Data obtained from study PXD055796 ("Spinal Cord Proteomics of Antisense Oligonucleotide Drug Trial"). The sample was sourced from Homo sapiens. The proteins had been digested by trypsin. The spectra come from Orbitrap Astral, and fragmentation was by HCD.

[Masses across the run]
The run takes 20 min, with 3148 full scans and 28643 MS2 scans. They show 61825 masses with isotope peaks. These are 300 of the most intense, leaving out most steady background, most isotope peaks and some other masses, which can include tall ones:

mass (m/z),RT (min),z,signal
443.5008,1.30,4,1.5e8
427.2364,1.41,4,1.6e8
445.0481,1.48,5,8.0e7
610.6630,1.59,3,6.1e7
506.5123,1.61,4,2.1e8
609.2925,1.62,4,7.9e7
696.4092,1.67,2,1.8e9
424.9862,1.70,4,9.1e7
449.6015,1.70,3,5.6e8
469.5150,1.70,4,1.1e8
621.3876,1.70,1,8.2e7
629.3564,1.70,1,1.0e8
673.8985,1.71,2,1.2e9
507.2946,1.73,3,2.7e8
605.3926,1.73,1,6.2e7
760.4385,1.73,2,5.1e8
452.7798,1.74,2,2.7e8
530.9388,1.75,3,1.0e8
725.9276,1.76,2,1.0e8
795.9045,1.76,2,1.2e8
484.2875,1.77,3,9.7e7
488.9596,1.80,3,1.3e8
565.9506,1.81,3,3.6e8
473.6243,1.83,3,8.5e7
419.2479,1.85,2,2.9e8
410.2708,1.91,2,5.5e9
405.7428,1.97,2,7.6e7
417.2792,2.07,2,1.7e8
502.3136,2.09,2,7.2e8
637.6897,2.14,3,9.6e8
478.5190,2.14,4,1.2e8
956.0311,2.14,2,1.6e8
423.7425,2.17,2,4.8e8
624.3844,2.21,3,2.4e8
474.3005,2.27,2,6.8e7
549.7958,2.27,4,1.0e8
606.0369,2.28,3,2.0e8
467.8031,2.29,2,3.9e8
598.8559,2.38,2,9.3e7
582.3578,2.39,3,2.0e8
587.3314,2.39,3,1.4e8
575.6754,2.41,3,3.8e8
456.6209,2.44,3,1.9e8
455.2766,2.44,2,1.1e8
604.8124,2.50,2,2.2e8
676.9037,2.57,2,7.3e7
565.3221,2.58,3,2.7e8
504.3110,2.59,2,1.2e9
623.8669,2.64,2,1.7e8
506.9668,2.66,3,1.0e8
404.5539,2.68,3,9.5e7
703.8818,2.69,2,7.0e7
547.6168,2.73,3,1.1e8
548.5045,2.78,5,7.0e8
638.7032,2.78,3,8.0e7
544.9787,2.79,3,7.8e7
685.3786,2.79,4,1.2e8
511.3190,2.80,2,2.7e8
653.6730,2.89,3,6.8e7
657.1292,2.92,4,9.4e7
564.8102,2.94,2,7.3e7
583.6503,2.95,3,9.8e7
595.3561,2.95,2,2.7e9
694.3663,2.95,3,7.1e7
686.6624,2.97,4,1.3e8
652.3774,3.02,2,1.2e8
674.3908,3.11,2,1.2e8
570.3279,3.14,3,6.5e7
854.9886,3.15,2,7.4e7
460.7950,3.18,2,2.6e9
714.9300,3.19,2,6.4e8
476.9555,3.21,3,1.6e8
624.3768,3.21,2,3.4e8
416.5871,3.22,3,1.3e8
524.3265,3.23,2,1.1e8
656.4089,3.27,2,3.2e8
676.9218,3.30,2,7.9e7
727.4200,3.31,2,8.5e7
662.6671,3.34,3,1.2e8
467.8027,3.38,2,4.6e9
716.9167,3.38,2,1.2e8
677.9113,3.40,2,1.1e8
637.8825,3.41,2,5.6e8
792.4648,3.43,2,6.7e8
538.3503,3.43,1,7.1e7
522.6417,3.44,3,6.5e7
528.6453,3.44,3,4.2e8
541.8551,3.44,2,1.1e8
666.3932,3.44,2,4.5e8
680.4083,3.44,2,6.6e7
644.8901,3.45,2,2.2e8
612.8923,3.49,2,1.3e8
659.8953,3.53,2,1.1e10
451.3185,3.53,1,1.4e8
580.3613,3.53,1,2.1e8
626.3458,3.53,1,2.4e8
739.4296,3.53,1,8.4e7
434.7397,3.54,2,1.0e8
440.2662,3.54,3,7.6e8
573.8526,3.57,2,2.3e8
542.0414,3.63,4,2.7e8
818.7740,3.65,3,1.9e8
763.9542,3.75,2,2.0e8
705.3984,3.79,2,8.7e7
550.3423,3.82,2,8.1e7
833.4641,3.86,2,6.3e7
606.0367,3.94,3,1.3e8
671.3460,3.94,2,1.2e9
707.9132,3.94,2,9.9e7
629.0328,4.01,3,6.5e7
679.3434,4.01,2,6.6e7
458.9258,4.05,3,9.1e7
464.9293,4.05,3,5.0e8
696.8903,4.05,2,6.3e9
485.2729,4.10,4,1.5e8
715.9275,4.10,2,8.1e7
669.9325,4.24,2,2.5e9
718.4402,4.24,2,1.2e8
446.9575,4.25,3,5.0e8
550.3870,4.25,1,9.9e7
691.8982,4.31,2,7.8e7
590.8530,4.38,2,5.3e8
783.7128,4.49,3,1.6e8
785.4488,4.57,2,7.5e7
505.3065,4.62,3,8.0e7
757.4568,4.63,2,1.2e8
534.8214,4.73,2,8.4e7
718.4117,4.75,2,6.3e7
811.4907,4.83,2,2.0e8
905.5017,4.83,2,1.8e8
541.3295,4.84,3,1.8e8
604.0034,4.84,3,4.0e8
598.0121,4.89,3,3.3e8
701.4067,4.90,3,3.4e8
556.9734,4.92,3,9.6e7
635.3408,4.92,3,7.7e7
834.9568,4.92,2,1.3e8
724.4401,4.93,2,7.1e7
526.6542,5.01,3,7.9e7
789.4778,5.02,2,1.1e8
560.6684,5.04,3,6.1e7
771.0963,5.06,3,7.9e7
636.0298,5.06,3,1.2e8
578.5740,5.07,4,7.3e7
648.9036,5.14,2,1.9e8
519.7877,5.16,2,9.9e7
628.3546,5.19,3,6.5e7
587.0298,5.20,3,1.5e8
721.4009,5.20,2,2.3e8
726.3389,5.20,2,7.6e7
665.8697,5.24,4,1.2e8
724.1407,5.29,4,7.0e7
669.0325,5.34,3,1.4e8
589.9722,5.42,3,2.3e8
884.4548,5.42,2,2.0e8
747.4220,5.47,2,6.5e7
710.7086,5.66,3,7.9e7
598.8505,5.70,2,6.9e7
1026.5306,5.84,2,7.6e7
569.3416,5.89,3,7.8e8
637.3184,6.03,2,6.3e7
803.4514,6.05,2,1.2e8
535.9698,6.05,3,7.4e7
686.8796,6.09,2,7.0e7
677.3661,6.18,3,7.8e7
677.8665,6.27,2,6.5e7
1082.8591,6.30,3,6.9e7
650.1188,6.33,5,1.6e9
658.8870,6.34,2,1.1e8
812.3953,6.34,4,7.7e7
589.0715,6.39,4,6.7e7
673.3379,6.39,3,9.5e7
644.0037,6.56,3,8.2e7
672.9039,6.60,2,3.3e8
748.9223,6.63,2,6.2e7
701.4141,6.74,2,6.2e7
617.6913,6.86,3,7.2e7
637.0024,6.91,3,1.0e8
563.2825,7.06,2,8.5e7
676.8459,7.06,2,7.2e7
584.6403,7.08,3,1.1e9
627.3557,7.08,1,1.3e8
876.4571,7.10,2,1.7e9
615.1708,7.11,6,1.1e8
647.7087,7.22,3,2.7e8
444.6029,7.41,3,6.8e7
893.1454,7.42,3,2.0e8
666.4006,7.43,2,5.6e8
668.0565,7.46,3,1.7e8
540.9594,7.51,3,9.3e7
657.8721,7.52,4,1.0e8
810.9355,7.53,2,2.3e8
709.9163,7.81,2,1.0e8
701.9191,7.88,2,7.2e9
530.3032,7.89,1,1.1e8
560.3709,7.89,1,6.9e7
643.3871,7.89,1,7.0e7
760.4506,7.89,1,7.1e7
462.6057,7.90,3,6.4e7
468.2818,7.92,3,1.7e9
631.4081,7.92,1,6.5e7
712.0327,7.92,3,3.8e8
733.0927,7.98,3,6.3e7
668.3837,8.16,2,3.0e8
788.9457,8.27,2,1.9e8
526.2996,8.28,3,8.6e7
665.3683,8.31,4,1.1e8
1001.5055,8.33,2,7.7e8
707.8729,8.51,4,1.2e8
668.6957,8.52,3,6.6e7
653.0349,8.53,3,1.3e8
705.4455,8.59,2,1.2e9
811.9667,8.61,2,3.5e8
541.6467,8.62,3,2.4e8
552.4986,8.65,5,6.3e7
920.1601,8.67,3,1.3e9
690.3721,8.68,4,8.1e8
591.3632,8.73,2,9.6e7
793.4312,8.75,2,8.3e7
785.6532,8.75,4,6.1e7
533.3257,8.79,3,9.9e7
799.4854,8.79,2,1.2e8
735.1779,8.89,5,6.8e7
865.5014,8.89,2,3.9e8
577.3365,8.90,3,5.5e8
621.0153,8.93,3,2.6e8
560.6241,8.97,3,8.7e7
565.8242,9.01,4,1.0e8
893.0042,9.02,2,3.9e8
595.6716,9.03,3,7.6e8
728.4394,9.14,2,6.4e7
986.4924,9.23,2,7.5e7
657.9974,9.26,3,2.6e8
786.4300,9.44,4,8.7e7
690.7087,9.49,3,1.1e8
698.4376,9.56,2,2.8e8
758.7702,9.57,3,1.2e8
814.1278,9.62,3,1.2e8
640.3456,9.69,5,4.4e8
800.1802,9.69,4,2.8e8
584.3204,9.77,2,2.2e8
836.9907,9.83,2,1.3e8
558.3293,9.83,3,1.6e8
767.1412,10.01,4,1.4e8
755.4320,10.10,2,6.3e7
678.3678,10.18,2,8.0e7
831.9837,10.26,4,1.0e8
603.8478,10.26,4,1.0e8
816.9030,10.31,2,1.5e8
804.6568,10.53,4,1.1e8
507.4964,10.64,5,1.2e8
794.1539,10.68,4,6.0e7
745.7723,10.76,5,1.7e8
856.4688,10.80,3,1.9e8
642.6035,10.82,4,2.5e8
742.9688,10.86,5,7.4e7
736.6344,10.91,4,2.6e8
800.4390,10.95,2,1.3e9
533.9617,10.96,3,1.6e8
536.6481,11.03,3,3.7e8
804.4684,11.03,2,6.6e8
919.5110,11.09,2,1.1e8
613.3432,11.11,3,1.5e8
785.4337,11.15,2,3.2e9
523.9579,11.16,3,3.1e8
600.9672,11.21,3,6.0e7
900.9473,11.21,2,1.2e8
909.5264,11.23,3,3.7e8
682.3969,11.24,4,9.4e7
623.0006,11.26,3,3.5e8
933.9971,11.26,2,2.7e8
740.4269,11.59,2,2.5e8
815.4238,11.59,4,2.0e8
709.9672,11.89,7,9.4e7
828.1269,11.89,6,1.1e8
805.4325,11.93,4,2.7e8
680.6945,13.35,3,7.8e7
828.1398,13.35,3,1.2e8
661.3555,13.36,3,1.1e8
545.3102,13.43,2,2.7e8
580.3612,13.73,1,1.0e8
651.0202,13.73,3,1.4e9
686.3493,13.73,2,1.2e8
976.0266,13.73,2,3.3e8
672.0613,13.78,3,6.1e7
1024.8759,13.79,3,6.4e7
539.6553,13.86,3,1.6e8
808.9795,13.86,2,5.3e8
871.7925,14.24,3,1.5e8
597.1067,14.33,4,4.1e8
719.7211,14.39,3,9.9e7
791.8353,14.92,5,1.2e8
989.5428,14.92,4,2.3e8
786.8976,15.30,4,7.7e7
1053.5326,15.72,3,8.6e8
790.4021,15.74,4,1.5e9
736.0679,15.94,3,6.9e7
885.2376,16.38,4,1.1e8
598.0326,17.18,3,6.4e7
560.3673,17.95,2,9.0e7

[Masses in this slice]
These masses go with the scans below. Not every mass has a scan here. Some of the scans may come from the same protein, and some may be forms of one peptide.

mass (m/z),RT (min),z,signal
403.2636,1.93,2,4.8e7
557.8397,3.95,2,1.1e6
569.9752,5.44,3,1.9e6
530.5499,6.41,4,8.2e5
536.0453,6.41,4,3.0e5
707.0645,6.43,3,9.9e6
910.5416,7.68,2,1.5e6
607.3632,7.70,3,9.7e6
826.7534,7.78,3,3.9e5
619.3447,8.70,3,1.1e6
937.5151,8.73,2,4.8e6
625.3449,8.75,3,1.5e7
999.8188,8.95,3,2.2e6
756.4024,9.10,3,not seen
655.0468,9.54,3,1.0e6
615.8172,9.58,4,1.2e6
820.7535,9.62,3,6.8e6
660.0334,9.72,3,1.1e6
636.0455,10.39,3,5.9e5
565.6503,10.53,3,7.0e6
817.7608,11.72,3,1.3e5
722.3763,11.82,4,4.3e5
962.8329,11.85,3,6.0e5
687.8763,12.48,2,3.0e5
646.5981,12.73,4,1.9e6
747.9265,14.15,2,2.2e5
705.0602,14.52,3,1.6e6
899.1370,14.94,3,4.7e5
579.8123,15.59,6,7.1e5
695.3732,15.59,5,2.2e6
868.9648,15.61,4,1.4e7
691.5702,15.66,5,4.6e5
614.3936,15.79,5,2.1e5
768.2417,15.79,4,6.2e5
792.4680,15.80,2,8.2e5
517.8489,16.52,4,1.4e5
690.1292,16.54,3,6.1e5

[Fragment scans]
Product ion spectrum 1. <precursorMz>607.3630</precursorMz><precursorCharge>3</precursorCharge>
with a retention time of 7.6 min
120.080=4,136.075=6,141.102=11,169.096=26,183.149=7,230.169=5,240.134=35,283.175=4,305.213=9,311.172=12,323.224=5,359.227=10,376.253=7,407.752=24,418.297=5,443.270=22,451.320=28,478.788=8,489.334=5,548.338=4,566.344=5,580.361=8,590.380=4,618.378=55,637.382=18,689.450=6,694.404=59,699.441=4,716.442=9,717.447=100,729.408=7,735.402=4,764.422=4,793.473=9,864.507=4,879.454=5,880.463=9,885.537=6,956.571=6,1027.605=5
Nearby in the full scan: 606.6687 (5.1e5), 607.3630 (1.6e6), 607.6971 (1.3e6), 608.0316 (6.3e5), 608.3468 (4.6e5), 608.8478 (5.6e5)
Interpreted peaks: 717.447 b4 | 694.404 y4 | 618.378 b3 | 240.134 internal PAA | 451.320 y1 | 169.096 internal PA | 637.382 y3 | 311.172 internal PAAA | 141.102 internal PA-CO | 305.213 whole tag | 793.473 y5 | 580.361 y2 | 376.253 b1 | 689.450 a4 | 956.571 b7 | 885.537 b6 | 1027.605 b8 | 489.334 b2 | 590.380 a3 | 699.441 b4-H2O | 864.507 y6
Proposed sequence: (+304.21)-ALEVPAAAVGGEK(+304.21) - firm, 99%
Source protein: Lethal(2) giant larvae protein homolog 1 (LLGL1, Q15334)

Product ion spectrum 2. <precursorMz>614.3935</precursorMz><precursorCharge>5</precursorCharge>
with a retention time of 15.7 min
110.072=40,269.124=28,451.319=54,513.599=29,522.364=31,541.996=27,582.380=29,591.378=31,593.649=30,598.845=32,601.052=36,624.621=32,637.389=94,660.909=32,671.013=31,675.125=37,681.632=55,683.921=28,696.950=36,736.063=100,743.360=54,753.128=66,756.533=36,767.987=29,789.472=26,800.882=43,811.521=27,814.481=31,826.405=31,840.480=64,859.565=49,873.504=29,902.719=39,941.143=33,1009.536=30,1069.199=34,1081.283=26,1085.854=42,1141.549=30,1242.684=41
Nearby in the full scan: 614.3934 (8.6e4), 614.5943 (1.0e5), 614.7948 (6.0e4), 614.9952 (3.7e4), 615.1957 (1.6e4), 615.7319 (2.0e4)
Interpreted peaks: 637.389 y3 | 451.319 y1 | 110.072 imm H | 522.364 y2 | 591.378 b8²⁺ | 582.380 b8-H2O²⁺
Proposed sequence: (+304.21)-VISLLLTHLPLLK(+304.21)PGNLDAK(+304.21) - tentative, 50%; or (+304.21)-LLK(+304.21)THLPLALLPQTLLDQK(+304.21) - speculative, 10%; or something else - tentative, 40%
Source protein: Protein Smaug homolog 1 (SAMD4A, Q9UPU9), if the peptide is right

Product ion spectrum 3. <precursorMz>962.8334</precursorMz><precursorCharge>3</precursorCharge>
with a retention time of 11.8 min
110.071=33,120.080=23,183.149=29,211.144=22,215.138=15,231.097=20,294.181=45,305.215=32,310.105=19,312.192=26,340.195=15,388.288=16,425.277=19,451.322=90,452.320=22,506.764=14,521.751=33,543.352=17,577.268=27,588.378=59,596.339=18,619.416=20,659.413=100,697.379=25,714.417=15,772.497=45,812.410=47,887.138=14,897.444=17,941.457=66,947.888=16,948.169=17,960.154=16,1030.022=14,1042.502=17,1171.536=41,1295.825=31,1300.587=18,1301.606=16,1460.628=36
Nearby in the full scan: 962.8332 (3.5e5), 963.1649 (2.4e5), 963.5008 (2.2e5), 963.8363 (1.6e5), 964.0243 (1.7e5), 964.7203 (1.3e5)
Interpreted peaks: 659.413 y3 | 451.322 y1 | 941.457 b6 | 588.378 y2 | 812.410 b5 | 294.181 internal PLT-H2O | 772.497 y4 | 1171.536 b8 | 1460.628 b10 | 110.071 imm H | 305.215 whole tag | 1295.825 y9 | 183.149 internal PL-CO | 312.192 internal PLT | 697.379 b4 | 211.144 internal PL | 231.097 internal ET | 425.277 internal PLTI | 1300.587 b9 | 596.339 b3 | 1042.502 b7 | 543.352 y7²⁺ | 215.138 internal LT
Proposed sequence: (+304.21)-GYATDETEEC(+57.02)MPLTIVLAHK(+304.21) - firm, 99%
Source protein: S-adenosylmethionine synthase isoform type-2 (MAT2A, P31153)

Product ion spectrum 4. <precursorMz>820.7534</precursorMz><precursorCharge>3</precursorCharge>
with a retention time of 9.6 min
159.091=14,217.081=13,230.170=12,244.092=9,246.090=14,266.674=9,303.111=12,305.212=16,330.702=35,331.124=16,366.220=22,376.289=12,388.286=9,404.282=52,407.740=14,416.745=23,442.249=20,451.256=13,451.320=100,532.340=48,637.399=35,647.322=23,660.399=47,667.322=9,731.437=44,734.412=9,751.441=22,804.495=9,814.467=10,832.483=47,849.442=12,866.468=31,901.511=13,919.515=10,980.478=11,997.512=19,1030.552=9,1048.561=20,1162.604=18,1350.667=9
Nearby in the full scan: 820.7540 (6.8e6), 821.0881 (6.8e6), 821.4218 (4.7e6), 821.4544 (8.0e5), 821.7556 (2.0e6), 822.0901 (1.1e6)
Interpreted peaks: 451.320 y1 | 404.282 b1 | 532.340 b2 | 660.399 b3 | 832.483 b5 | 731.437 b4 | 637.399 y2 | 866.468 y4 | 751.441 y3 | 1048.561 b7 | 997.512 y5 | 1162.604 b8 | 331.124 internal SEN | 305.212 whole tag | 159.091 imm W | 246.090 internal NM | 217.081 internal SE | 901.511 b6-H2O | 376.289 a1 | 303.111 internal NMG | 849.442 y4-NH3 | 980.478 y5-NH3 | 814.467 b5-H2O | 919.515 b6 | 1030.552 b7-H2O | 244.092 internal EN | 734.412 y3-NH3 | 804.495 a5 | 1350.667 b10
Proposed sequence: (+304.21)-VQQATSENMGLMDNWK(+304.21) - firm, 99%
Source protein: CAP-Gly domain-containing linker protein 2 (CLIP2, Q9UDT6)

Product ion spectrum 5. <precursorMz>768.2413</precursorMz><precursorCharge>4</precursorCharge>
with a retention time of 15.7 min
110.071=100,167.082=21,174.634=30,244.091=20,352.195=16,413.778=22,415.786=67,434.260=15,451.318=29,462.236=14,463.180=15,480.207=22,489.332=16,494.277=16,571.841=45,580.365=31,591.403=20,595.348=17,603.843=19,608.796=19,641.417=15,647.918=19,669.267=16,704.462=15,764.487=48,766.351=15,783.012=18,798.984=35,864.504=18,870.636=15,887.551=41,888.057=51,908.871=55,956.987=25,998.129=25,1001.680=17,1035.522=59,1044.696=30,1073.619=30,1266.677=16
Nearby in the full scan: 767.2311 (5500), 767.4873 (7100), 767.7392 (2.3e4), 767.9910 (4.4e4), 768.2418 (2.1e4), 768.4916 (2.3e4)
Interpreted peaks: 110.071 imm H | 888.057 y11²⁺ 13C | 887.551 y11²⁺ | 1044.696 b7 | 451.318 y1 | 647.918 b9²⁺ | 864.504 y5 | 352.195 internal LTH
Proposed sequence: (+304.21)-VISLLLTHLPLLK(+304.21)PGNLDAK(+304.21) via the M+2 peak - speculative, 30%; or something else - fair, 70%
Source protein: Protein Smaug homolog 1 (SAMD4A, Q9UPU9), if the peptide is right

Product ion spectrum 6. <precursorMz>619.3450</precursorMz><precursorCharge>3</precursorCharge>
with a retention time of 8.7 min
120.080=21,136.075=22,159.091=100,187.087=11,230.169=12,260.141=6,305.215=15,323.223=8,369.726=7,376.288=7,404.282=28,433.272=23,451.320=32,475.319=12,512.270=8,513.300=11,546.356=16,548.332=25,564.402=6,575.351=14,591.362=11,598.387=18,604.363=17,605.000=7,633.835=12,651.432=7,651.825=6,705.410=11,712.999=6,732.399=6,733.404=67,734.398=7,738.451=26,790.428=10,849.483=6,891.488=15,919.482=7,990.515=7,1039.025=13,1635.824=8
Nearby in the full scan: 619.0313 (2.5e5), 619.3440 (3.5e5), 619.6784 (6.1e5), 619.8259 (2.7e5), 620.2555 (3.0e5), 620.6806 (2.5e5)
Interpreted peaks: 159.091 imm W | 733.404 b4 | 451.320 y1 | 404.282 b1 | 738.451 y4 | 120.080 imm F | 598.387 y2 | 604.363 b3 | 305.215 whole tag | 891.488 a5 | 475.319 b2 | 705.410 a4 | 369.726 y4²⁺ | 376.288 a1 | 919.482 b5 | 990.515 b6 | 849.483 y5-NH3
Proposed sequence: (+304.21)-VAEEWAQGT(-18.01)FK(+304.21) - good, 90%
Source protein: Argininosuccinate lyase (ASL, P04424)

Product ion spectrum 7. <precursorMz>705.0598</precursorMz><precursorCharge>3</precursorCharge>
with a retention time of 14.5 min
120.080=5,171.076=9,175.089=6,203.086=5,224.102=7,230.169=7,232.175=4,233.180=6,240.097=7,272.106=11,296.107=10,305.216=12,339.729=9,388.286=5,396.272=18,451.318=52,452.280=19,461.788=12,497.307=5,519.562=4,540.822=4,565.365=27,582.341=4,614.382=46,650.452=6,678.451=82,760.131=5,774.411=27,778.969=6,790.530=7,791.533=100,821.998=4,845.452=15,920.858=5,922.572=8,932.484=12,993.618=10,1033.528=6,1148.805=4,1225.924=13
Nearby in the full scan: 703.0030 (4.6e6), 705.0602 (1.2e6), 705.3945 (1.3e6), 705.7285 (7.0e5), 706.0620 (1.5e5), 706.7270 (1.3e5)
Interpreted peaks: 791.533 b4 | 678.451 b3 | 451.318 y1 | 614.382 y2 | 565.365 b2 | 774.411 y3 | 452.280 b1 | 845.452 y4 | 305.216 whole tag | 932.484 y5 | 993.618 b6 | 922.572 b5 | 1033.528 y6 | 650.452 a3 | 175.089 internal MA-CO | 120.080 imm F | 203.086 internal MA
Proposed sequence: (+304.21)-FLLLMASTSAC(+57.02)YK(+304.21) - firm, 99%
Source protein: Protein-arginine deiminase type-2 (PADI2, Q9Y2J8)

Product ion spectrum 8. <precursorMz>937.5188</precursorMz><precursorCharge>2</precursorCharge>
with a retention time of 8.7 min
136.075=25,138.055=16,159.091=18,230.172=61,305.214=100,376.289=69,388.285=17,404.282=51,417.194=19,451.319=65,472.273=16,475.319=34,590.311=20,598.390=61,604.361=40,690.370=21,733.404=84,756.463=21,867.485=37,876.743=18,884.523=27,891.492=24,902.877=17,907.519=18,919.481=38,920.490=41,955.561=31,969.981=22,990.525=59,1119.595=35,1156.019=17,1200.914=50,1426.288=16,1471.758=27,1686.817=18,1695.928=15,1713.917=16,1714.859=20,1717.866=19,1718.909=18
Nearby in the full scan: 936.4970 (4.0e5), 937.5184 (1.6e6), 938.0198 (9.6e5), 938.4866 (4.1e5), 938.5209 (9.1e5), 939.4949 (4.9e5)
Compared with scan 6, this peptide measures about 18.01 Da heavier. Recurring here: scan 6's b1, b2, b3, b4, b5, b6, y1 and y2. Shifted by that mass: scan 6's y4 to 756.463.
Interpreted peaks: 305.214 whole tag | 733.404 b4 | 376.289 a1 | 451.319 y1 | 598.390 y2 | 990.525 b6 | 404.282 b1 | 920.490 b5 13C | 604.361 b3 | 919.481 b5 | 867.485 y5-NH3 | 475.319 b2 | 955.561 y6 | 884.523 y5 | 891.492 a5 | 756.463 y4 | 159.091 imm W
Proposed sequence: (+304.21)-VAEEWAQGTFK(+304.21) - firm, 99%
Source protein: Argininosuccinate lyase (ASL, P04424)

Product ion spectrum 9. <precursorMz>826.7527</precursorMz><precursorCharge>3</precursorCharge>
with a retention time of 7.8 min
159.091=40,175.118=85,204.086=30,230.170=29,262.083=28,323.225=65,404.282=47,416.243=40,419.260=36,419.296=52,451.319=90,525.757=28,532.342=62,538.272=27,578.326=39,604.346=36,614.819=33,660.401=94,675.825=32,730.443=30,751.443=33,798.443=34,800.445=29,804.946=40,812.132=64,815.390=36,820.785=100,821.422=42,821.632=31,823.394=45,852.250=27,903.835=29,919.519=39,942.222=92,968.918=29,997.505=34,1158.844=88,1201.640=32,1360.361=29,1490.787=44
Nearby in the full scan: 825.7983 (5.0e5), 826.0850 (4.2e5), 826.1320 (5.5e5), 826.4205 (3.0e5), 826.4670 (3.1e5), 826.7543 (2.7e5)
Interpreted peaks: 660.401 b3 | 451.319 y1 | 532.342 b2 | 404.282 b1 | 159.091 imm W | 919.519 b6 | 997.505 y5 | 751.443 y3
Proposed sequence: (+304.21)-VQQATSENM(+15.99)GLMDNWK(+304.21) via the M+2 peak - tentative, 60%; or (+304.21)-VQQATSENMGLM(+15.99)DNWK(+304.21) via the M+2 peak - speculative, 15%; or something else - speculative, 25%
Source protein: CAP-Gly domain-containing linker protein 2 (CLIP2, Q9UDT6), if the peptide is right

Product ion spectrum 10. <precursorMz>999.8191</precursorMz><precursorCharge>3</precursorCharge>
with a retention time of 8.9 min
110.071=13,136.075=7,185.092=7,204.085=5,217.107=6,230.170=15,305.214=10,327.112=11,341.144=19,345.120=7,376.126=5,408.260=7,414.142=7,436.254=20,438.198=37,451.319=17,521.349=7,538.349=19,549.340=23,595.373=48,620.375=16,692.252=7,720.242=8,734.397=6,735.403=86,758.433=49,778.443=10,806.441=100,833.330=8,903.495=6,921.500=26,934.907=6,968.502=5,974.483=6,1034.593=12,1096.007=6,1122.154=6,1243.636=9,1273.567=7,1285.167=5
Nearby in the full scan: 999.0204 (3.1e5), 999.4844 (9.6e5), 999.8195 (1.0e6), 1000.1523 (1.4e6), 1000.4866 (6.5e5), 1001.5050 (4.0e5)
Interpreted peaks: 806.441 b5 | 735.403 b4 | 758.433 y4 | 595.373 y3 | 438.198 internal PPQD | 921.500 y5 | 549.340 b2 | 436.254 b1 | 538.349 y2 | 341.144 internal PQD | 451.319 y1 | 620.375 b3 | 1034.593 y6 | 327.112 internal PSC(+57.02)-H2O | 305.214 whole tag | 778.443 a5 | 1243.636 b9 | 345.120 internal PSC(+57.02) | 408.260 a1 | 185.092 internal PS | 136.075 imm Y | 521.349 a2 | 903.495 b6 | 1096.007 y17²⁺ | 376.126 internal C(+57.02)SGA
Proposed sequence: (+304.21)-MLADAPPQDPSC(+57.02)C(+57.02)SGALYYGSK(+304.21) via the M+1 peak - firm, 99%
Source protein: Inter-alpha-trypsin inhibitor heavy chain H2 (ITIH2, P19823)

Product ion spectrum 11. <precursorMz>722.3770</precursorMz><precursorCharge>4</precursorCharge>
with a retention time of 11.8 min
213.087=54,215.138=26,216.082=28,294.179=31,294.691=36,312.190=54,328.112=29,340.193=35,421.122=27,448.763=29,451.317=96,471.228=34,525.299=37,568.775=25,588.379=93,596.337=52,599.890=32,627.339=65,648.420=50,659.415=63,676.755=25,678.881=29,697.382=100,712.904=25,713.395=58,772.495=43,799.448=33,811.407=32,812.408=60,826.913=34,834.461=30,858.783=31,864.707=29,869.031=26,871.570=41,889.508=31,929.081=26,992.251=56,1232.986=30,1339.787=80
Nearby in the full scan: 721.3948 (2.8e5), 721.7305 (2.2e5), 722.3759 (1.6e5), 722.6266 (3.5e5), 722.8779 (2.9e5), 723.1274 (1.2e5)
The same neutral mass as scan 3, at another charge and at about the same time. The peaks in common include scan 3's b3, b4, b5, y1, y2, y3 and y4.
Interpreted peaks: 697.382 b4 | 451.317 y1 | 588.379 y2 | 659.415 y3 | 812.408 b5 | 312.190 internal PLT | 596.337 b3 | 648.420 y9²⁺ | 772.495 y4 | 871.570 y5 | 525.299 b2 | 294.691 y2²⁺ | 599.890 y8²⁺ | 294.179 internal PLT-H2O | 421.122 internal EC(+57.02)M | 215.138 internal LT
Proposed sequence: (+304.21)-GYATDETEEC(+57.02)MPLTIVLAHK(+304.21) - firm, 99%
Source protein: S-adenosylmethionine synthase isoform type-2 (MAT2A, P31153)

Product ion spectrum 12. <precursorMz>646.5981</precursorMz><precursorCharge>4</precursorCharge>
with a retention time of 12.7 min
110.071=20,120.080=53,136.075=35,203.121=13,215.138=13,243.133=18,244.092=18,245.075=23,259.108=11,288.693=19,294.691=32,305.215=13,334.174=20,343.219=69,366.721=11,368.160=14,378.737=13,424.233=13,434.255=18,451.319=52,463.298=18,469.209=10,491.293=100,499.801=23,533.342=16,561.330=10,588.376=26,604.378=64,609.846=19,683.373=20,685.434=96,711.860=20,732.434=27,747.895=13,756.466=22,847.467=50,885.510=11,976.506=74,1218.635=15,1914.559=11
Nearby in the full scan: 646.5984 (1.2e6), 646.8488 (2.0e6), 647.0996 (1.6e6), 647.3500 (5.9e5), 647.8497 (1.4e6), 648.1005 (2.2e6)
Interpreted peaks: 491.293 b1 | 685.434 y3 | 976.506 b5 | 343.219 y3²⁺ | 604.378 b2 | 120.080 imm F | 451.319 y1 | 847.467 b4 | 136.075 imm Y | 294.691 y2²⁺ | 732.434 b3 | 588.376 y2 | 245.075 internal DE | 499.801 y6²⁺ | 756.466 y4 | 110.071 imm H | 683.373 y9²⁺ | 334.174 internal GYI | 609.846 y8²⁺ | 244.092 internal QD | 243.133 internal EI | 434.255 y5-H2O²⁺ | 463.298 a1 | 1218.635 b7 | 368.160 internal FGY | 305.215 whole tag | 378.737 y4²⁺ | 747.895 y10²⁺ | 215.138 internal EI-CO | 885.510 y5
Proposed sequence: (+304.21)-WIQDEIEFGYIEAPHK(+304.21) - firm, 99%
Source protein: Protein-arginine deiminase type-2 (PADI2, Q9Y2J8)

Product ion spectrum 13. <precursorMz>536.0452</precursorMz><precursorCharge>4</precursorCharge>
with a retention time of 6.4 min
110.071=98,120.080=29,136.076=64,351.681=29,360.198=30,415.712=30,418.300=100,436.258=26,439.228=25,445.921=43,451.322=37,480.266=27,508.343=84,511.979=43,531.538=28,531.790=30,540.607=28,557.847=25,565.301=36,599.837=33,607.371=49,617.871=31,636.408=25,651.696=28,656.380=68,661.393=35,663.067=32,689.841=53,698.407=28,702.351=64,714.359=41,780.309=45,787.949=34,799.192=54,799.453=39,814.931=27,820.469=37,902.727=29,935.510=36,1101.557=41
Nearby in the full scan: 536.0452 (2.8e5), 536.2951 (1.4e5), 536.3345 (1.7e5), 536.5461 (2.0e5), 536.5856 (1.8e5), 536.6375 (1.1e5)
Interpreted peaks: 110.071 imm H | 656.380 y9²⁺ | 702.351 b3 | 689.841 b9²⁺ | 451.322 y1 | 565.301 b2 | 599.837 y8²⁺ | 531.790 p-NH3⁴⁺ | 415.712 b4²⁺ | 351.681 b3²⁺ | 531.538 p-H2O⁴⁺ | 436.258 b1
Proposed sequence: (+304.21)-MEHQLELGNLQAK(+304.21), carrying a sodium ion in place of a proton (+21.982 Da) at an undetermined site - good, 90%
Source protein: CAP-Gly domain-containing linker protein 2 (CLIP2, Q9UDT6)

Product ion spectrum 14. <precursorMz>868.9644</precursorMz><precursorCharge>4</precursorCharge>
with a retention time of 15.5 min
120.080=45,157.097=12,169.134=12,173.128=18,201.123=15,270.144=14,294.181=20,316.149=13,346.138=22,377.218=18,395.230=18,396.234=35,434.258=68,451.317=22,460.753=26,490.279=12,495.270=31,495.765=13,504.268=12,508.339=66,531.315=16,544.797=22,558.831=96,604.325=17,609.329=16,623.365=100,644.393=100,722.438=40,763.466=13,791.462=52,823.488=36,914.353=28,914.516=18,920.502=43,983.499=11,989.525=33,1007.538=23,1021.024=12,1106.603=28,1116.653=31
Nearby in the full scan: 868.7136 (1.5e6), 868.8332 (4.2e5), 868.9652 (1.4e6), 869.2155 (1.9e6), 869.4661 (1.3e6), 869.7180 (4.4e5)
Interpreted peaks: 644.393 b3 | 623.365 y3 | 558.831 y8²⁺ | 434.258 b1 | 508.339 y2 | 791.462 b4 | 120.080 imm F | 920.502 b5 | 722.438 y4 | 823.488 y5 | 989.525 b6-H2O | 1116.653 y8 | 1106.603 b7 | 1007.538 b6 | 451.317 y1 | 294.181 internal PPV | 173.128 internal VT-CO | 395.230 internal PPVT | 531.315 b2 | 201.123 internal VT | 316.149 internal ESV | 763.466 a4
Proposed sequence: (+304.21)-EPLFESVTSLDSFGNLEVSPPVTVN(+0.98)GK(+304.21) via the M+1 peak - good, 90%
Source protein: Protein-arginine deiminase type-2 (PADI2, Q9Y2J8)

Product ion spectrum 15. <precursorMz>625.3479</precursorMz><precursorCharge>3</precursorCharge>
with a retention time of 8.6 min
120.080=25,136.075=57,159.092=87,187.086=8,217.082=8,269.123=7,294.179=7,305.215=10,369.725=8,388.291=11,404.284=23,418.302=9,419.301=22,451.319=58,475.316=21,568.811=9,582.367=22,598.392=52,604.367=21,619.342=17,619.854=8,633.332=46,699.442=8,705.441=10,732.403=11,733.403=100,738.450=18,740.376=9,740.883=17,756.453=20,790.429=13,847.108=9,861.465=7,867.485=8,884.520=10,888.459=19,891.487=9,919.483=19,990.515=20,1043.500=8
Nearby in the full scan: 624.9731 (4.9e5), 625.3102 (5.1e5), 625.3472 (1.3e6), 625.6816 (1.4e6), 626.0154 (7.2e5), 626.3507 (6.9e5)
The same neutral mass as scan 8, at another charge and at about the same time. The peaks in common include scan 8's b3, b4, b5, b6, y1, y2, y4 and y5.
Interpreted peaks: 733.403 b4 | 159.092 imm W | 451.319 y1 | 598.392 y2 | 120.080 imm F | 404.284 b1 | 475.316 b2 | 604.367 b3 | 990.515 b6 | 756.453 y4 | 919.483 b5 | 738.450 y4-H2O | 619.342 p-H2O³⁺ | 884.520 y5 | 305.215 whole tag | 891.487 a5 | 867.485 y5-NH3 | 369.725 y4-H2O²⁺ | 699.442 y3
Proposed sequence: (+304.21)-VAEEWAQGTFK(+304.21) - firm, 99%
Source protein: Argininosuccinate lyase (ASL, P04424)

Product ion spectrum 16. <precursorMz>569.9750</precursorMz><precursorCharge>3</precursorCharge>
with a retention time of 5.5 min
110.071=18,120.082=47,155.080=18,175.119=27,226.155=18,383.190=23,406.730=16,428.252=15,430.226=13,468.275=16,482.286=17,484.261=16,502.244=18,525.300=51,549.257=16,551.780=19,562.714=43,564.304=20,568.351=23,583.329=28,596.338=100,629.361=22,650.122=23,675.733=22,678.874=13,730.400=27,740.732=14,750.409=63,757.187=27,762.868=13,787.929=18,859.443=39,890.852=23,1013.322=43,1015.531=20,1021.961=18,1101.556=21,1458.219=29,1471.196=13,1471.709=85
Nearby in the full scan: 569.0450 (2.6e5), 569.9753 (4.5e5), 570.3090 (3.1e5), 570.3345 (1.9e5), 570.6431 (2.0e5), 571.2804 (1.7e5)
Interpreted peaks: 596.338 b3 | 750.409 b5 | 525.300 b2 | 120.082 imm F | 859.443 y7 | 583.329 y5 | 730.400 y6 | 175.119 y1 | 383.190 internal PGVE | 1015.531 y9 | 564.304 p-NH3³⁺ | 110.071 imm H | 155.080 internal PG | 482.286 y4 | 468.275 b1 | 430.226 y7²⁺
Proposed sequence: (+304.21)-YGAPGVEFTGLHR - firm, 99%
Source protein: Lethal(2) giant larvae protein homolog 1 (LLGL1, Q15334)

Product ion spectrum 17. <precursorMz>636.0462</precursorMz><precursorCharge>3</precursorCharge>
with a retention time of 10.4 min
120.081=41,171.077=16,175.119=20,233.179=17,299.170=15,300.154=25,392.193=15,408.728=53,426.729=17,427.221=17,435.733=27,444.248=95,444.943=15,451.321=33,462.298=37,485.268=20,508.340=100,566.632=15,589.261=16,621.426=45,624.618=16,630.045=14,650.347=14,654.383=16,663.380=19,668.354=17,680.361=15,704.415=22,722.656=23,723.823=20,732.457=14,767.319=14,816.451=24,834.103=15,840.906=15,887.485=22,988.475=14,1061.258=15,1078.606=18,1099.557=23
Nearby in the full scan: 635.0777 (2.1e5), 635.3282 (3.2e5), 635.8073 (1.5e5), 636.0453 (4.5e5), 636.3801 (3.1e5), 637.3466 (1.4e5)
Interpreted peaks: 508.340 y2 | 444.248 b5²⁺ | 408.728 b4²⁺ | 621.426 y3 | 462.298 b1 | 451.321 y1 | 435.733 b5-NH3²⁺ | 300.154 internal AVE | 816.451 b4 | 887.485 b5 | 485.268 b6-NH3²⁺ | 299.170 internal QAV | 630.045 p-H2O³⁺
Proposed sequence: (+304.21)-R(+0.98)PEQAVEAVLGK(+304.21) - good, 90%
Source protein: Lethal(2) giant larvae protein homolog 1 (LLGL1, Q15334)

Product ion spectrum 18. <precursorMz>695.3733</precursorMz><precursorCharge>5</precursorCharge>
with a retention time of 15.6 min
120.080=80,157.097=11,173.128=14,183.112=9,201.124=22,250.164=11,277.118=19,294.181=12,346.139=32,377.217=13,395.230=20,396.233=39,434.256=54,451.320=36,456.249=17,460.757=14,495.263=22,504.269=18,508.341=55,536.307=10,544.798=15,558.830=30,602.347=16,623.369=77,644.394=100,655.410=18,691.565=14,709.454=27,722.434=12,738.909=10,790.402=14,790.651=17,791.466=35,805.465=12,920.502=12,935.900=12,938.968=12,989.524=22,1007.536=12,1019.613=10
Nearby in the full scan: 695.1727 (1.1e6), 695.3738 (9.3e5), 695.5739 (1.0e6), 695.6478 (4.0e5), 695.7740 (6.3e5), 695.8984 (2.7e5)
Interpreted peaks: 644.394 b3 | 120.080 imm F | 623.369 y3 | 508.341 y2 | 434.256 b1 | 451.320 y1 | 791.466 b4 | 558.830 y8²⁺ | 989.524 b6-H2O | 201.124 internal VT | 395.230 internal PPVT | 277.118 internal FE | 602.347 y9²⁺ | 173.128 internal VT-CO | 691.565 p-H2O⁵⁺ | 920.502 b5 | 722.434 y4 | 1007.536 b6 | 805.465 y5-H2O | 294.181 internal PPV | 1019.613 y7 | 183.112 internal VT-H2O
Proposed sequence: (+304.21)-EPLFESVTSLDSFGNLEVSPPVTVN(+0.98)GK(+304.21) via the M+1 peak - good, 90%
Source protein: Protein-arginine deiminase type-2 (PADI2, Q9Y2J8)

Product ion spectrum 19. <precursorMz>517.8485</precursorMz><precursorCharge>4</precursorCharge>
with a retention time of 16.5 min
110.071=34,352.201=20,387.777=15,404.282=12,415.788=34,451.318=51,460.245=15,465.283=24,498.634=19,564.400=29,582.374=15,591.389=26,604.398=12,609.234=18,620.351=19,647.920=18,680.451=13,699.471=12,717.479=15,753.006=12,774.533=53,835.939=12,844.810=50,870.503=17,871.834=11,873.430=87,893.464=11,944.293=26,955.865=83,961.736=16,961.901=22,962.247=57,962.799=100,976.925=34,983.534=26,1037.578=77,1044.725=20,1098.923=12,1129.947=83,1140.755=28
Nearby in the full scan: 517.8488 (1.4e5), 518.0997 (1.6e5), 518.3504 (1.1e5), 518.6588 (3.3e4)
Interpreted peaks: 774.533 y4 | 451.318 y1 | 110.071 imm H | 564.400 y2 | 591.389 b8²⁺ | 465.283 internal LLTH | 647.920 b9²⁺ | 582.374 b8-H2O²⁺ | 717.479 b4 | 387.777 y4²⁺ | 604.398 b3 | 699.471 b4-H2O | 753.006 b11²⁺ | 404.282 b1
Proposed sequence: (+304.21)-VISLLLTHLPLLK(+304.21) - firm, 99%
Source protein: Protein Smaug homolog 1 (SAMD4A, Q9UPU9)

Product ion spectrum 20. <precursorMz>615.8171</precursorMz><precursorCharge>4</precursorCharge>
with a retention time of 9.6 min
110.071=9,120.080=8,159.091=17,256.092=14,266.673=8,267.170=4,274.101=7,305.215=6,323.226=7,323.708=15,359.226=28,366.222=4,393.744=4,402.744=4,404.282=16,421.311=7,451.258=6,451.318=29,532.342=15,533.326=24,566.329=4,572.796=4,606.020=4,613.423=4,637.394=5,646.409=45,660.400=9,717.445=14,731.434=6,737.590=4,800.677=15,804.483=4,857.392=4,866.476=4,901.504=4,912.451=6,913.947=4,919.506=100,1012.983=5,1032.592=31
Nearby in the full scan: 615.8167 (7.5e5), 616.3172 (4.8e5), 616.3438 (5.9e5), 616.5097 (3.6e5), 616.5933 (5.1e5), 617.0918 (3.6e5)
The same neutral mass as scan 4, in a different charge state and at about the same time. Shared peaks include that scan's b1, b2, b3, b4, b6, y1, y2 and y4.
Interpreted peaks: 919.506 b6 | 451.318 y1 | 159.091 imm W | 404.282 b1 | 532.342 b2 | 660.400 b3 | 305.215 whole tag | 731.434 b4 | 637.394 y2 | 901.504 b6-H2O | 866.476 y4
Proposed sequence: (+304.21)-VQQATSENMGLMDNWK(+304.21) - firm, 99%
Source protein: CAP-Gly domain-containing linker protein 2 (CLIP2, Q9UDT6)

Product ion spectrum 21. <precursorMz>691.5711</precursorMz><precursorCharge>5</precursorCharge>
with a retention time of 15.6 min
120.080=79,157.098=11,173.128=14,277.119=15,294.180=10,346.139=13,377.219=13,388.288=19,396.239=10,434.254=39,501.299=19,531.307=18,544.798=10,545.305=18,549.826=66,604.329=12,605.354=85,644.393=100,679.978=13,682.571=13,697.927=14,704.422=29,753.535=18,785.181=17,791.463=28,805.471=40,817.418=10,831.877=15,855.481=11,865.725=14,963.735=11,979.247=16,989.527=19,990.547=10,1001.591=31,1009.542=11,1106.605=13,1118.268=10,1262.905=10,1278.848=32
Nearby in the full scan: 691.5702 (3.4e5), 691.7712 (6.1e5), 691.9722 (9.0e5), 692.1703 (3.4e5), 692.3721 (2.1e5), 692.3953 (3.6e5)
Interpreted peaks: 644.393 b3 | 605.354 y3 | 120.080 imm F | 549.826 y8²⁺ | 805.471 y5 | 434.254 b1 | 1001.591 y7 | 704.422 y4 | 791.463 b4 | 989.527 b6-H2O | 501.299 y7²⁺ | 531.307 b2 | 277.119 internal FE | 1106.605 b7 | 294.180 internal PPV
Proposed sequence: (+304.21)-EPLFESVTSLDSFGNLEVSPPVTVN(-17.03)GK(+304.21) - tentative, 40%; or something else - tentative, 60%
Source protein: Protein-arginine deiminase type-2 (PADI2, Q9Y2J8), if the peptide is right

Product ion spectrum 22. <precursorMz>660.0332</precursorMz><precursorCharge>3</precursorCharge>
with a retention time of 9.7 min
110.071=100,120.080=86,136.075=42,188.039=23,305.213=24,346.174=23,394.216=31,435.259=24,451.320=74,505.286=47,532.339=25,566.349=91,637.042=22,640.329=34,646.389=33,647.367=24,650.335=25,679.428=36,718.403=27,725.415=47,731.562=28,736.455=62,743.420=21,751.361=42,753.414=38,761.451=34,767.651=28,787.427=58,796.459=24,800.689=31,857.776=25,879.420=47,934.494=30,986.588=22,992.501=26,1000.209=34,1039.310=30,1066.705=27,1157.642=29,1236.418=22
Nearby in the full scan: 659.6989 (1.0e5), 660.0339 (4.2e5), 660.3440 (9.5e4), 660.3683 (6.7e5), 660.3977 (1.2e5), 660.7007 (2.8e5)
Interpreted peaks: 110.071 imm H | 566.349 y2 | 451.320 y1 | 736.455 y4 | 879.420 b5 | 505.286 b2 | 751.361 b4 | 679.428 y3 | 992.501 b6 | 650.335 b9²⁺ | 305.213 whole tag | 986.588 y6
Proposed sequence: (+304.21)-AEMDQILHGLDK(+304.21) - firm, 99%
Source protein: Argininosuccinate lyase (ASL, P04424)

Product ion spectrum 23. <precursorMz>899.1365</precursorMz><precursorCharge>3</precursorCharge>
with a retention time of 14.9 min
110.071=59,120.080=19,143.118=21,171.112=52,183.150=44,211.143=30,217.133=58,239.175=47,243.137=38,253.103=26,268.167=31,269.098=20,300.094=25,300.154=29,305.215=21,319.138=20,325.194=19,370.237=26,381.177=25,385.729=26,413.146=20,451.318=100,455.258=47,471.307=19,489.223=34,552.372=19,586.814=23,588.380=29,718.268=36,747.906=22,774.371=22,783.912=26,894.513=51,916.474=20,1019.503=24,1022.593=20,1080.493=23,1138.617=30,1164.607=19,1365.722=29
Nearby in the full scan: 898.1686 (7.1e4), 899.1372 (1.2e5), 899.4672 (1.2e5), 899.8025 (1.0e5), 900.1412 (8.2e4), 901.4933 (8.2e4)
Interpreted peaks: 451.318 y1 | 110.071 imm H | 171.112 b2 | 455.258 y5²⁺ | 588.380 y2 | 300.154 internal GLE | 1365.722 y9 | 747.906 y10-H2O²⁺ | 143.118 a2 | 305.215 whole tag | 1022.593 y6 | 120.080 imm F
Proposed sequence: GLLEPLGLEC(+57.02)TFIDDISAYHK(+304.21) - fair, 80%; or something else - speculative, 20%
Source protein: Protein-arginine deiminase type-2 (PADI2, Q9Y2J8), if the peptide is right

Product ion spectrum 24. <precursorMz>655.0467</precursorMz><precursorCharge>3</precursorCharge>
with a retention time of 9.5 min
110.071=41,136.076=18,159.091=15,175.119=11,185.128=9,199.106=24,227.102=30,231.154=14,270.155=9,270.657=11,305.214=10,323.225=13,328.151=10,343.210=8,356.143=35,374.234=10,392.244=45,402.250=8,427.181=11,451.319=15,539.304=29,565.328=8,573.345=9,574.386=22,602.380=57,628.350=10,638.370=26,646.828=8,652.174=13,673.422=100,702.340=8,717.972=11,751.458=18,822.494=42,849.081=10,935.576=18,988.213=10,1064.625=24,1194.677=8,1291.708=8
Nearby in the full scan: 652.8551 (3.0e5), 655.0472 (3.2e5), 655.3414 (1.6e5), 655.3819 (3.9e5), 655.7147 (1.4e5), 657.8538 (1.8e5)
Interpreted peaks: 673.422 b4 | 602.380 b3 | 392.244 b1 | 822.494 y7 | 110.071 imm H | 356.143 internal PEE | 227.102 internal PE | 539.304 y4 | 638.370 y5 | 1064.625 y9 | 199.106 internal PE-CO | 574.386 a3 | 751.458 y6 | 935.576 y8 | 427.181 internal APEE | 175.119 y1 | 305.214 whole tag | 185.128 internal IA | 270.155 y4²⁺ | 402.250 y3 | 1194.677 b9-H2O
Proposed sequence: (+304.21)-SPIAPEELALVHNLR - firm, 99%
Source protein: Small ribosomal subunit protein mS29 (DAP3, P51398)

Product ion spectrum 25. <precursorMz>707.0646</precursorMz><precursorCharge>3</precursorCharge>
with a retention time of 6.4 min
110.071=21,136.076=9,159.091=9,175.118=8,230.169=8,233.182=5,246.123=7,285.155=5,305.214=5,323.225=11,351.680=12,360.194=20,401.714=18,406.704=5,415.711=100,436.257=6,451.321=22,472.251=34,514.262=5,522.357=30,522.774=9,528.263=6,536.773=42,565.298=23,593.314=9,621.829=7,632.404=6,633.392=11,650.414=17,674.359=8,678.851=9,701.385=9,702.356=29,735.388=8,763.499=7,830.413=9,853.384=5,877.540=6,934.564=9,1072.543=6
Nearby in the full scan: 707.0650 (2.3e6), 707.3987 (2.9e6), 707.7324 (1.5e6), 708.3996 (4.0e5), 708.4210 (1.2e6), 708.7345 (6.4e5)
Compared with scan 13, the neutral mass is about 21.98 Da lighter. Recurring here: scan 13's b1, b2, b3, b3²⁺, b4²⁺ and y1. Shifted by that mass, divided by the ion's charge: scan 13's b9²⁺ to 678.851.
Interpreted peaks: 415.711 b4²⁺ | 536.773 b6²⁺ | 472.251 b5²⁺ | 522.357 y2 | 702.356 b3 | 565.298 b2 | 451.321 y1 | 110.071 imm H | 650.414 y3 | 351.680 b3²⁺ | 633.392 y3-NH3 | 678.851 b9²⁺ | 593.314 b7²⁺ | 830.413 b4 | 701.385 p-NH3³⁺ | 934.564 y6 | 735.388 b10²⁺ | 674.359 a3 | 621.829 b8²⁺ | 763.499 y4 | 632.404 y3-H2O | 1072.543 b6 | 877.540 y5 | 528.263 b6-NH3²⁺ | 436.257 b1 | 305.214 whole tag | 406.704 b4-H2O²⁺ | 285.155 internal LGN
Proposed sequence: (+304.21)-MEHQLELGNLQAK(+304.21) - firm, 99%
Source protein: CAP-Gly domain-containing linker protein 2 (CLIP2, Q9UDT6)

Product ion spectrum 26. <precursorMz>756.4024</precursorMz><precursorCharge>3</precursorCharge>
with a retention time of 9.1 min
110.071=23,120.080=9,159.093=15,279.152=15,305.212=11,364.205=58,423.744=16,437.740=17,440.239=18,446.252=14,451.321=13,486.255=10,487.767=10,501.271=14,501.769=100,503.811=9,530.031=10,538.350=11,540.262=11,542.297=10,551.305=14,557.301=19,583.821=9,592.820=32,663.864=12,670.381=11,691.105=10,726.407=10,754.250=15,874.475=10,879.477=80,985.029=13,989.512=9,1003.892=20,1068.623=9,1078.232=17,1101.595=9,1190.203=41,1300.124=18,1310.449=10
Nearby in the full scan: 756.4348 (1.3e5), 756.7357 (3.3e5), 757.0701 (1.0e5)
Interpreted peaks: 501.769 b6²⁺ | 879.477 y5 | 364.205 b4²⁺ | 592.820 b8-H2O²⁺ | 110.071 imm H | 557.301 b2 | 440.239 y5²⁺ | 437.740 b5²⁺ | 159.093 imm W | 279.152 b2²⁺ | 551.305 b7²⁺ | 451.321 y1 | 538.350 y2 | 670.381 b3 | 305.212 whole tag | 542.297 b7-H2O²⁺ | 874.475 b5 | 120.080 imm F | 1101.595 b7
Proposed sequence: (+304.21)-DHLGFQVTWPDESK(+304.21) - firm, 99%
Source protein: Carboxypeptidase N subunit 2 (CPN2, P22792)

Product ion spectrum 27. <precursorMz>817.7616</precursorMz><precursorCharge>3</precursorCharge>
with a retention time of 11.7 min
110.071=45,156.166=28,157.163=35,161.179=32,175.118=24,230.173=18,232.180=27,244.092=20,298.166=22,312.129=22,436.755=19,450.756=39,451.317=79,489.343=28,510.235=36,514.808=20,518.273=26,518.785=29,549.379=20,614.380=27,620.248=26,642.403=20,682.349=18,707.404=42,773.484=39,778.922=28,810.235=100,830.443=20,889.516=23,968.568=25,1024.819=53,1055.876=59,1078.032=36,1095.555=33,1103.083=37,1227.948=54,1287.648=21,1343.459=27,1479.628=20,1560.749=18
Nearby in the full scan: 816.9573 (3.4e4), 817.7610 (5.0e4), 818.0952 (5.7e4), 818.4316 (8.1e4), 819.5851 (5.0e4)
Interpreted peaks: none made
Proposed sequence: unidentified

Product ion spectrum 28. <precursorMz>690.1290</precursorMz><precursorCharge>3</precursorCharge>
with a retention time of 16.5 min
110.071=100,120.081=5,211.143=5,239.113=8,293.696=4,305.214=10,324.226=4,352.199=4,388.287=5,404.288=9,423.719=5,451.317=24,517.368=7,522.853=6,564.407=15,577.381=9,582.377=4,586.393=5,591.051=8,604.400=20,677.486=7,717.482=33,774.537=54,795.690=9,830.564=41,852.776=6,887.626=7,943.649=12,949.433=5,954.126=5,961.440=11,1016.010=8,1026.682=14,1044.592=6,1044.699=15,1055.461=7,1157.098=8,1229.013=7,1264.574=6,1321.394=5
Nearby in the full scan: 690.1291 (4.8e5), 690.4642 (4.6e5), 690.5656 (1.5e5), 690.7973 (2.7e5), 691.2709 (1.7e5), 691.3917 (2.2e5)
The same neutral mass as scan 19, in a different charge state and at about the same time. Recurring here: scan 19's b1, b3, b4, y1, y2 and y4.
Interpreted peaks: 110.071 imm H | 774.537 y4 | 830.564 b5 | 717.482 b4 | 451.317 y1 | 604.400 b3 | 1044.699 b7 | 564.407 y2 | 1026.682 b7-H2O | 943.649 b6 | 305.214 whole tag | 404.288 b1 | 239.113 internal TH | 887.626 y5 | 517.368 b2 | 677.486 y3 | 586.393 b3-H2O | 211.143 internal LP | 352.199 internal LTH | 582.377 b8-H2O²⁺ | 324.226 internal LPL
Proposed sequence: (+304.21)-VISLLLTHLPLLK(+304.21) - firm, 99%
Source protein: Protein Smaug homolog 1 (SAMD4A, Q9UPU9)

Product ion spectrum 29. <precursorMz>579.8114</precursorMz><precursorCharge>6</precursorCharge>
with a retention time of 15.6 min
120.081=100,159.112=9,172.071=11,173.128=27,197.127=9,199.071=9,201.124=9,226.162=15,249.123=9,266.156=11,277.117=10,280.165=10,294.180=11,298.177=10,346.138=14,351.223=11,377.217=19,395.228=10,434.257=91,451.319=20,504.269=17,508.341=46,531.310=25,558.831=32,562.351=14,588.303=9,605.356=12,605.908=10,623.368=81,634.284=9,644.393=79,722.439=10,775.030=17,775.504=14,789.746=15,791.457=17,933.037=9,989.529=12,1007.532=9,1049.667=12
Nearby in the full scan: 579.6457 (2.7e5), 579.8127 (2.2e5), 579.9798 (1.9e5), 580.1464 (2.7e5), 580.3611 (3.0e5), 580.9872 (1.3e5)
Interpreted peaks: 120.081 imm F | 434.257 b1 | 623.368 y3 | 644.393 b3 | 508.341 y2 | 558.831 y8²⁺ | 173.128 internal VT-CO | 531.310 b2 | 451.319 y1 | 791.457 b4 | 226.162 y1²⁺ | 989.529 b6-H2O | 605.356 y3-H2O | 172.071 internal GN | 294.180 internal PPV | 277.117 internal FE | 722.439 y4 | 395.228 internal PPVT | 280.165 internal PVT-H2O | 298.177 internal PVT | 249.123 internal FE-CO | 197.127 internal PV | 1007.532 b6 | 201.124 internal VT
Proposed sequence: (+304.21)-EPLFESVTSLDSFGNLEVSPPVTVN(+0.98)GK(+304.21) via the M+2 peak - good, 90%
Source protein: Protein-arginine deiminase type-2 (PADI2, Q9Y2J8)

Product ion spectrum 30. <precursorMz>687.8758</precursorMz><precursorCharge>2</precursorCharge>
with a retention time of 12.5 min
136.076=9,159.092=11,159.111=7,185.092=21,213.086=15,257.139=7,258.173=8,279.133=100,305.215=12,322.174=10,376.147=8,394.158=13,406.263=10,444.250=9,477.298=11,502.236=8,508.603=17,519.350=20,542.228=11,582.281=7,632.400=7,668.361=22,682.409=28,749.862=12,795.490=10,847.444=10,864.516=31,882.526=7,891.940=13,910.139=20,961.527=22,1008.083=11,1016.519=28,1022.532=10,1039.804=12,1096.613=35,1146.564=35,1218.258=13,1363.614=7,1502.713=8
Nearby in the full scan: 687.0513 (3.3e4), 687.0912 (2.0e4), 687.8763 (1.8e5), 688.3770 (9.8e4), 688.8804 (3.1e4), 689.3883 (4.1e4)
Interpreted peaks: 279.133 y2 | 1096.613 b7 | 864.516 b5-H2O | 682.409 b3 | 185.092 internal DP-CO | 519.350 b2 | 213.086 internal DP | 394.158 y3 | 305.215 whole tag | 406.263 b1 | 795.490 b4 | 136.076 imm Y | 376.147 y3-H2O | 882.526 b5
Proposed sequence: (+304.21)-TLYLSVDPY - firm, 99%
Source protein: Prostaglandin reductase 2 (PTGR2, Q8N8N7)

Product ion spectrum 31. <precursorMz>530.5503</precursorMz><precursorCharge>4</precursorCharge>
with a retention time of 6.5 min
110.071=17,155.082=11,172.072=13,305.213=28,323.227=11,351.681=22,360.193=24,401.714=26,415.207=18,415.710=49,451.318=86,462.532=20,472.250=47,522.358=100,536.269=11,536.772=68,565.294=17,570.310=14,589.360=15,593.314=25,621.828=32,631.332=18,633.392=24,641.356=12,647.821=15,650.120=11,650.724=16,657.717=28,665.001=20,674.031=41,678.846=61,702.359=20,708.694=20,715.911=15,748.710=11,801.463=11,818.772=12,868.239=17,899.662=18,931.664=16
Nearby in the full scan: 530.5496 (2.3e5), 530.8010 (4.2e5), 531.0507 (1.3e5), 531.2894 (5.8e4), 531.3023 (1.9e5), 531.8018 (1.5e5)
Same neutral mass as scan 25, in a different charge state and at about the same time. Shared peaks include that scan's b4²⁺, b5²⁺, b6²⁺, b7²⁺, b8²⁺, b9²⁺, y1 and y2.
Interpreted peaks: 522.358 y2 | 451.318 y1 | 536.772 b6²⁺ | 678.846 b9²⁺ | 415.710 b4²⁺ | 472.250 b5²⁺ | 621.828 b8²⁺ | 305.213 whole tag | 593.314 b7²⁺ | 633.392 y3-NH3 | 351.681 b3²⁺ | 702.359 b3 | 110.071 imm H | 565.294 b2 | 172.072 internal GN
Proposed sequence: (+304.21)-MEHQLELGNLQAK(+304.21) - firm, 99%
Source protein: CAP-Gly domain-containing linker protein 2 (CLIP2, Q9UDT6)

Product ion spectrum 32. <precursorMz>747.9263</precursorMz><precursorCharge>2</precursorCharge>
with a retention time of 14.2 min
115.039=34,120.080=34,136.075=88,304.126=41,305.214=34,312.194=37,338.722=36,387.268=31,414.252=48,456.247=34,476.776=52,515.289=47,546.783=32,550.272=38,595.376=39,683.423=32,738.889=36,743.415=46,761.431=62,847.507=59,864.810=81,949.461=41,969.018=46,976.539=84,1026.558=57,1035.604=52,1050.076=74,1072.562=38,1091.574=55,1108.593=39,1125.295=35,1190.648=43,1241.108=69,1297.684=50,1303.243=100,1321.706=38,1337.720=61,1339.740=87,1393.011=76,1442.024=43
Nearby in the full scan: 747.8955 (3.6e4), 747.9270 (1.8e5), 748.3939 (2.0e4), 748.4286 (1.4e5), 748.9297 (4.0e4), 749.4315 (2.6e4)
Interpreted peaks: 976.539 y8 | 761.431 b4 | 847.507 y7 | 1091.574 y9 | 743.415 b4-H2O | 1108.593 b7 | 120.080 imm F | 305.214 whole tag | 387.268 y3
Proposed sequence: (+304.21)-VDELFAEIVR - firm, 99%
Source protein: Ras-related protein Rap-2b (RAP2B, P61225) (or a close relative)

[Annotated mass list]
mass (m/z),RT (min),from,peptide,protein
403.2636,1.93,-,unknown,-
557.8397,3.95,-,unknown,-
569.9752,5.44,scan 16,(+304.21)-YGAPGVEFTGLHR,LLGL1
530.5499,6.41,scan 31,(+304.21)-MEHQLELGNLQAK(+304.21),CLIP2
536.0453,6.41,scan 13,"(+304.21)-MEHQLELGNLQAK(+304.21), carrying a sodium ion in place of a proton (+21.982 Da) at an undetermined site",CLIP2
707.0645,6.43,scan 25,(+304.21)-MEHQLELGNLQAK(+304.21),CLIP2
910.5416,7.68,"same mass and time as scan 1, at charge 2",(+304.21)-ALEVPAAAVGGEK(+304.21),LLGL1
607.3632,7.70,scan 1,(+304.21)-ALEVPAAAVGGEK(+304.21),LLGL1
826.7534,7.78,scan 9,(+304.21)-VQQATSENM(+15.99)GLMDNWK(+304.21) via the M+2 peak (uncertain),"CLIP2, if the peptide is right"
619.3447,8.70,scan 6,(+304.21)-VAEEWAQGT(-18.01)FK(+304.21),ASL
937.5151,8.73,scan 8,(+304.21)-VAEEWAQGTFK(+304.21),ASL
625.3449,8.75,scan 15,(+304.21)-VAEEWAQGTFK(+304.21),ASL
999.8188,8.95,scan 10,(+304.21)-MLADAPPQDPSC(+57.02)C(+57.02)SGALYYGSK(+304.21) via the M+1 peak,ITIH2
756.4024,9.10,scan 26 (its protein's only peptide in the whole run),(+304.21)-DHLGFQVTWPDESK(+304.21),CPN2 (rests on one peptide)
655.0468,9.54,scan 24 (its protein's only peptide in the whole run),(+304.21)-SPIAPEELALVHNLR,DAP3 (rests on one peptide)
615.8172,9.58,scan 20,(+304.21)-VQQATSENMGLMDNWK(+304.21),CLIP2
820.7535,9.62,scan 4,(+304.21)-VQQATSENMGLMDNWK(+304.21),CLIP2
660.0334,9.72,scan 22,(+304.21)-AEMDQILHGLDK(+304.21),ASL
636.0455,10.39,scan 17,(+304.21)-R(+0.98)PEQAVEAVLGK(+304.21),LLGL1
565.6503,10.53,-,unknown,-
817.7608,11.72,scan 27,unknown,-
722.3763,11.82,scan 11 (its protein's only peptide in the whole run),(+304.21)-GYATDETEEC(+57.02)MPLTIVLAHK(+304.21),MAT2A (rests on one peptide)
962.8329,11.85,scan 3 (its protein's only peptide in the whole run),(+304.21)-GYATDETEEC(+57.02)MPLTIVLAHK(+304.21),MAT2A (rests on one peptide)
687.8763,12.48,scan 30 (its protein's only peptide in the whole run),(+304.21)-TLYLSVDPY,PTGR2 (rests on one peptide)
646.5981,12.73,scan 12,(+304.21)-WIQDEIEFGYIEAPHK(+304.21),PADI2
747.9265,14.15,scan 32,(+304.21)-VDELFAEIVR,RAP2B (or a close relative)
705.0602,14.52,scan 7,(+304.21)-FLLLMASTSAC(+57.02)YK(+304.21),PADI2
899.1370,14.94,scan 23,GLLEPLGLEC(+57.02)TFIDDISAYHK(+304.21) (uncertain),"PADI2, if the peptide is right"
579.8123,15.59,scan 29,(+304.21)-EPLFESVTSLDSFGNLEVSPPVTVN(+0.98)GK(+304.21) via the M+2 peak,PADI2
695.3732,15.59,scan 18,(+304.21)-EPLFESVTSLDSFGNLEVSPPVTVN(+0.98)GK(+304.21) via the M+1 peak,PADI2
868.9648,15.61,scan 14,(+304.21)-EPLFESVTSLDSFGNLEVSPPVTVN(+0.98)GK(+304.21) via the M+1 peak,PADI2
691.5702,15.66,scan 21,(+304.21)-EPLFESVTSLDSFGNLEVSPPVTVN(-17.03)GK(+304.21) (only a guess),"PADI2, if the peptide is right"
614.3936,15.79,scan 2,(+304.21)-VISLLLTHLPLLK(+304.21)PGNLDAK(+304.21) (only a guess),"SAMD4A, if the peptide is right"
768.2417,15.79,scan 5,(+304.21)-VISLLLTHLPLLK(+304.21)PGNLDAK(+304.21) via the M+2 peak (only a guess),"SAMD4A, if the peptide is right"
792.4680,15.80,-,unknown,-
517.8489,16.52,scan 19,(+304.21)-VISLLLTHLPLLK(+304.21),SAMD4A
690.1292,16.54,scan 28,(+304.21)-VISLLLTHLPLLK(+304.21),SAMD4A

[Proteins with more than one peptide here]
- Scans 1, 16 and 17: 3 peptides of Lethal(2) giant larvae protein homolog 1 (LLGL1, Q15334). These scans cover residues 61-73 and 756-780 of its 1064 residues.
- Scans 4, 13, 20, 25 and 31: 2 peptides of CAP-Gly domain-containing linker protein 2 (CLIP2, Q9UDT6). These scans cover residues 599-614 and 658-670 of its 1046 residues. Scan 9 may belong here too.
- Scans 6, 8, 15 and 22: 2 peptides of Argininosuccinate lyase (ASL, P04424). These scans cover residues 58-80 of its 464 residues.
- Scans 7, 12, 14, 18 and 29: 3 peptides of Protein-arginine deiminase type-2 (PADI2, Q9Y2J8). These scans cover residues 348-363, 396-422 and 487-499 of its 665 residues. Scans 21 and 23 may belong here too.